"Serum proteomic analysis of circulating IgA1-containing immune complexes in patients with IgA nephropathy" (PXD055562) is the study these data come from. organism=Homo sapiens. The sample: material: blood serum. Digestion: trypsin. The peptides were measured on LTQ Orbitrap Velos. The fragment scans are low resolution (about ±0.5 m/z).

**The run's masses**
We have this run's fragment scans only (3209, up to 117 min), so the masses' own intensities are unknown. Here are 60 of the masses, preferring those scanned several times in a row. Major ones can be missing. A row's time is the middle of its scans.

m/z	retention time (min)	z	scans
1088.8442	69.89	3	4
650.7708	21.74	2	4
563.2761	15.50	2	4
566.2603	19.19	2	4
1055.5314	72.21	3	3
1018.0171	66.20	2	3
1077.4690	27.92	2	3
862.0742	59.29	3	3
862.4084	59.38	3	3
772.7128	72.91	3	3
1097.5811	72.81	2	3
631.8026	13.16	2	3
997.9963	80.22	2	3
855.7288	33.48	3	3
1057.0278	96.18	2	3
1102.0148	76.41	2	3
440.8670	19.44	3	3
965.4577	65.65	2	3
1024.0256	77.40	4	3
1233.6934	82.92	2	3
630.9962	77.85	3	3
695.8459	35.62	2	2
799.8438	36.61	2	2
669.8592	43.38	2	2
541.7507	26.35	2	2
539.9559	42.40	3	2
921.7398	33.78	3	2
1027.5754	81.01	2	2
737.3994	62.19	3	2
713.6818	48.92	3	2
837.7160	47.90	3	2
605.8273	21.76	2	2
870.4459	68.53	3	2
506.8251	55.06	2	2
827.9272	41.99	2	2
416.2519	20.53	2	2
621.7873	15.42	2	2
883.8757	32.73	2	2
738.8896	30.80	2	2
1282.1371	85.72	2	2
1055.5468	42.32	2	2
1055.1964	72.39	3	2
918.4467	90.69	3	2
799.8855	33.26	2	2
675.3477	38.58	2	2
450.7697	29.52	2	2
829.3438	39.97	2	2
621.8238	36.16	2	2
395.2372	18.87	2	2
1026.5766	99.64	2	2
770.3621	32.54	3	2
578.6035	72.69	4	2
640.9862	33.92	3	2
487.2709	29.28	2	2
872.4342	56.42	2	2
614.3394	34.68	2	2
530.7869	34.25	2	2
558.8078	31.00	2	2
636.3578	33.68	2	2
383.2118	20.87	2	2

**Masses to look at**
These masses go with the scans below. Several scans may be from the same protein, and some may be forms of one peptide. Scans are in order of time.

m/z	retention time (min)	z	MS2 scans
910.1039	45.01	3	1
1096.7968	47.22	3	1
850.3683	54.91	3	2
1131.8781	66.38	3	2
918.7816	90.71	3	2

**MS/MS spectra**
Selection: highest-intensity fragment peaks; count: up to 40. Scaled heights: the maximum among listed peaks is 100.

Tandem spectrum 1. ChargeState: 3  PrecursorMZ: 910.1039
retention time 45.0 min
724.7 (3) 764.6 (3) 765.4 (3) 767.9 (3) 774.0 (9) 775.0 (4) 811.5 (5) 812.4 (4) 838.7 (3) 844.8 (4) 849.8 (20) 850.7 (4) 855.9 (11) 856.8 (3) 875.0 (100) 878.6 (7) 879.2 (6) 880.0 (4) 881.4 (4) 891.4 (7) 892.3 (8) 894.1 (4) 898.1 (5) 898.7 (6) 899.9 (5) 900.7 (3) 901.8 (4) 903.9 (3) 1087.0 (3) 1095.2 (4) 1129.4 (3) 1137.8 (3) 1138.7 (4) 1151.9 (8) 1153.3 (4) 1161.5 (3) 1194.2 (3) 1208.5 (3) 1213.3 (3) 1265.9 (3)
Peak identities: none
Plausible peptides: unidentified

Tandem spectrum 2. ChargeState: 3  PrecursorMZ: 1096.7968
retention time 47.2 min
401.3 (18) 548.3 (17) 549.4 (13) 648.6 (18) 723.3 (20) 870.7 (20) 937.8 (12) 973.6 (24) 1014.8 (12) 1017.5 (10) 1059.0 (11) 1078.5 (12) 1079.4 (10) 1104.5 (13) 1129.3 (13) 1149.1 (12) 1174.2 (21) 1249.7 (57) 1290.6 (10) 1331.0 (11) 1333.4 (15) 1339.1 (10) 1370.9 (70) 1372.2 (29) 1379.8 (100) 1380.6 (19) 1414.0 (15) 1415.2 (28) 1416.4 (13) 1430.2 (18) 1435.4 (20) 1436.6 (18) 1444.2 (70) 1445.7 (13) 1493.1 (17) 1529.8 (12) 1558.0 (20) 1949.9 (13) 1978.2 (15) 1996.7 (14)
Peak identities: y27++ at 1379.8, b29++ at 1444.2, b28++ at 1370.9, y25++ at 1249.7, y9 at 973.6, b31++ at 1558.0, y3 at 401.3, b30++ at 1493.1, y4 at 548.3, b21++ or y21++ at 1078.5, b19++ at 1014.8
Plausible peptides:
- LDTEAPYCGPSSYNQGQESGAGCGPGDVFPER: 60%
- another sequence or form: 40%
Protein: Keratinocyte proline-rich protein (KPRP, Q5T749) (or a close relative), if the peptide is right

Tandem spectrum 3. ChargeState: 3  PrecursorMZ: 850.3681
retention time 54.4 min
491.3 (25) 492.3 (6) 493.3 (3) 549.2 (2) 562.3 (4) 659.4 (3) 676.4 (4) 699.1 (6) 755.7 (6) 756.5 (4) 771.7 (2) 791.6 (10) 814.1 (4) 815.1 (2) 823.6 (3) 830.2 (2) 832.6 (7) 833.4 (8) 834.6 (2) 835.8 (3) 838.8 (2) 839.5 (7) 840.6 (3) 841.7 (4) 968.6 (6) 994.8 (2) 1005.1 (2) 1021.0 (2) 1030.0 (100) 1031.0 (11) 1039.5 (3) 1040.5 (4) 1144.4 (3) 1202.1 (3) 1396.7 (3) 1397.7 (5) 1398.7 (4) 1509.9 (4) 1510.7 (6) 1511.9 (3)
Peak identities: none
Plausible peptides: no confident match

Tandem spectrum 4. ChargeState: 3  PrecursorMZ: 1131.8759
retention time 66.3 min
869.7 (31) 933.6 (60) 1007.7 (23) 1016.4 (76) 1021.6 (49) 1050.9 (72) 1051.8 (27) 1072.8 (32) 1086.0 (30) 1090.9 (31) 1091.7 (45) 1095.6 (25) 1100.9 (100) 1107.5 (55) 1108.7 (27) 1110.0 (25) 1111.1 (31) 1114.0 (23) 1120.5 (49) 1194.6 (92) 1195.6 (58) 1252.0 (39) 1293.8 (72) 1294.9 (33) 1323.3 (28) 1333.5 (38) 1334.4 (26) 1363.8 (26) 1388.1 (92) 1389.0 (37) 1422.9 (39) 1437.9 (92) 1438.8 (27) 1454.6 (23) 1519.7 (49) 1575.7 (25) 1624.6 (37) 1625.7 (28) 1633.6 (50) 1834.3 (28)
Peak identities: b18++ at 1100.9, b25++ at 1437.9, b24++ at 1388.1, y12 at 1194.6, y19++ at 1016.4, y13 at 1293.8, b17++ or y28+++ at 1050.9, y9 at 933.6, y12 M+1 at 1195.6, y11 at 1107.5, y29++ at 1633.6, y14 at 1422.9, y23++ at 1252.0, y24++ at 1333.5, b29++ at 1624.6, y13 M+1 at 1294.9, y11 M+1 at 1108.7, y28++ or b13-NH3 at 1575.7, y26++ at 1454.6
Plausible peptides:
- KDIENQYETQITQ(+0.98)IEHEVSSSGQEVQSSAK: 40%
- KDIENQYETQ(+0.98)ITQIEHEVSSSGQEVQSSAK: 30%
- KDIEN(+0.98)QYETQITQIEHEVSSSGQEVQSSAK: 10%
- KDIENQ(+0.98)YETQITQIEHEVSSSGQEVQSSAK: 5%
- another sequence or form: 15%
Protein: Keratin, type I cytoskeletal 9 (KRT9, P35527) (or a close relative)

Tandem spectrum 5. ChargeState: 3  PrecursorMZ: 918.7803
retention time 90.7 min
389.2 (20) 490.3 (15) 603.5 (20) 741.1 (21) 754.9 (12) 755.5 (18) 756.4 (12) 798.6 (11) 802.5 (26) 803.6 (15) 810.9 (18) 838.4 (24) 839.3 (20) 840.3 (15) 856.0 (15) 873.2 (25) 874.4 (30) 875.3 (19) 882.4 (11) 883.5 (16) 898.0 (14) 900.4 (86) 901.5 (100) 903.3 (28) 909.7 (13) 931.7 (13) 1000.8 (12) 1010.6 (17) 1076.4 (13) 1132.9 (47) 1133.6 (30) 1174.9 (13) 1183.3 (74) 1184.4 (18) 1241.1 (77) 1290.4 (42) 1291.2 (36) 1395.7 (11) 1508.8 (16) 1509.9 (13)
Peak identities: b21++ at 1241.1, b20++ at 1183.3, b19++ at 1132.9, b22++ at 1290.4, y7 at 802.5, y15++ at 873.2, y3 at 389.2, y5 at 603.5, b8 at 1010.6, b12 at 1508.8, y7 M+1 at 803.6, b14++ at 856.0, y4 at 490.3, y8 at 931.7, b12 M+1 at 1509.9, b18++ at 1076.4, b20-H2O++ at 1174.9, b12++ at 754.9, b13++ at 798.6, b11 at 1395.7
Plausible peptides:
- YC(+57.02)GQLQM(+15.99)IQEQISN(+0.98)LEAQITDVR: 70%
- YC(+57.02)GQLQM(+15.99)IQEQISNLEAQITDVR via the M+1 peak: 5%
- another sequence or form: 25%
Protein: Keratin, type I cytoskeletal 9 (KRT9, P35527) (or a close relative), if the peptide is right

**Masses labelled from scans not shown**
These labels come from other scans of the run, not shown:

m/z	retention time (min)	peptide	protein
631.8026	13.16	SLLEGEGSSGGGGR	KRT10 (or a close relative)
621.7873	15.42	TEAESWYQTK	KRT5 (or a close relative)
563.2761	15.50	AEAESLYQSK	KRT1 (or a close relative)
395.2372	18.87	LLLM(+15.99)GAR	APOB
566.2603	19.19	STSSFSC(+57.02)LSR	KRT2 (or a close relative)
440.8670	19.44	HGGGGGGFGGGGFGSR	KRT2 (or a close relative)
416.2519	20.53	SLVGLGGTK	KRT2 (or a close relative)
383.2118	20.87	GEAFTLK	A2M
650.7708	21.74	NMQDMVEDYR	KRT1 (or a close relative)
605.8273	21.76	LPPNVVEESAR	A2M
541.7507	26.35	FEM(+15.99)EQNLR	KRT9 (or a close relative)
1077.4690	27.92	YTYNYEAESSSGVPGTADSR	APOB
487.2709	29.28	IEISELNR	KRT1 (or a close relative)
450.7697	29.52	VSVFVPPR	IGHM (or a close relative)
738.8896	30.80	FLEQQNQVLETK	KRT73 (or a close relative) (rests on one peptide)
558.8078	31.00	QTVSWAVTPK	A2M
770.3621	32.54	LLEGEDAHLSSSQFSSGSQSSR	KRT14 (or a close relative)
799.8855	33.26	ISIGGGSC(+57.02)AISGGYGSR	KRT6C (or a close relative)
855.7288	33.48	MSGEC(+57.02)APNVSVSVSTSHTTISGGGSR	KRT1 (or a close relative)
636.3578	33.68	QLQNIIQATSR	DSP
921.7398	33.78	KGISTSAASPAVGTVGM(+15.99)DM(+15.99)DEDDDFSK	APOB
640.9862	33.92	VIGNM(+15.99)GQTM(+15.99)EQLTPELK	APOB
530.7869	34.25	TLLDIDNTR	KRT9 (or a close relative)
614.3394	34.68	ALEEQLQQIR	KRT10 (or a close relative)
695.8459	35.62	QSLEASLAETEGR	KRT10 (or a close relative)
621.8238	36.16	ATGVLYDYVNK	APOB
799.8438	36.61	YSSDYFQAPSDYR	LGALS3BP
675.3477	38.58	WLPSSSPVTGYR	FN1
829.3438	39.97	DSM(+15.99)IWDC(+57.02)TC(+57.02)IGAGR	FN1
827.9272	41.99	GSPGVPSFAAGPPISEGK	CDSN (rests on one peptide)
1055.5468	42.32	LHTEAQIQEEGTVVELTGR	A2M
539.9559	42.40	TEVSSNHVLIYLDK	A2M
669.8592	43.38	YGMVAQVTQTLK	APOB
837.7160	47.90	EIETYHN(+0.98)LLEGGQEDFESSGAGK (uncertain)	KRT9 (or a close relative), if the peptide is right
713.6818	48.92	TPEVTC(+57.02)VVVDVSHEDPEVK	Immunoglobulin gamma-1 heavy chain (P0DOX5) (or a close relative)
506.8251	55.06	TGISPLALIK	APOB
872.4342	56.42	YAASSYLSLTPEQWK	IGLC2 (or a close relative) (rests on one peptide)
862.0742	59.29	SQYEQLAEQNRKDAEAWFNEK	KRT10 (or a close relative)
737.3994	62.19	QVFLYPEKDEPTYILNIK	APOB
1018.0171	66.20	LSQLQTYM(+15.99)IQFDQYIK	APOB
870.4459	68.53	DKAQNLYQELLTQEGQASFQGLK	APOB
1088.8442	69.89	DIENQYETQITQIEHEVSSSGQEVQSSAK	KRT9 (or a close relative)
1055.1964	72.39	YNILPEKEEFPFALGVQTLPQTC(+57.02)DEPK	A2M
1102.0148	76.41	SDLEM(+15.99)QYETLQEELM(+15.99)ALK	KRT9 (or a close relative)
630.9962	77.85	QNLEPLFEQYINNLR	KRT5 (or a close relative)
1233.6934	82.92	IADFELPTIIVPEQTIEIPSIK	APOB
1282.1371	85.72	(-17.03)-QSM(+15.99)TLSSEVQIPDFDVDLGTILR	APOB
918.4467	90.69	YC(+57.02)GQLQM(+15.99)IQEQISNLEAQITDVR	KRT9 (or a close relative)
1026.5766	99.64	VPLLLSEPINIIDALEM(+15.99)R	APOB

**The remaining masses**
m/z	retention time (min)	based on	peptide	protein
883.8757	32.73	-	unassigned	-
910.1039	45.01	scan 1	unassigned	-
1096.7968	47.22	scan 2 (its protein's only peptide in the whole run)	LDTEAPYCGPSSYNQGQESGAGCGPGDVFPER (uncertain)	KPRP (or a close relative), if the peptide is right (rests on one peptide)
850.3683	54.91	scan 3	unassigned	-
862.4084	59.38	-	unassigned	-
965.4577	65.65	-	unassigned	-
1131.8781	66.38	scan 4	KDIENQYETQITQ(+0.98)IEHEVSSSGQEVQSSAK (site uncertain)	KRT9 (or a close relative)
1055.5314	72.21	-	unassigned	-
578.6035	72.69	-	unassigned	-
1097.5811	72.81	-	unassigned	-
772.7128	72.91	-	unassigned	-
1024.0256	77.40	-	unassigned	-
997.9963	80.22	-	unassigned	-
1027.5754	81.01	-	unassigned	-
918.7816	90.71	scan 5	YC(+57.02)GQLQM(+15.99)IQEQISN(+0.98)LEAQITDVR (uncertain)	KRT9 (or a close relative), if the peptide is right
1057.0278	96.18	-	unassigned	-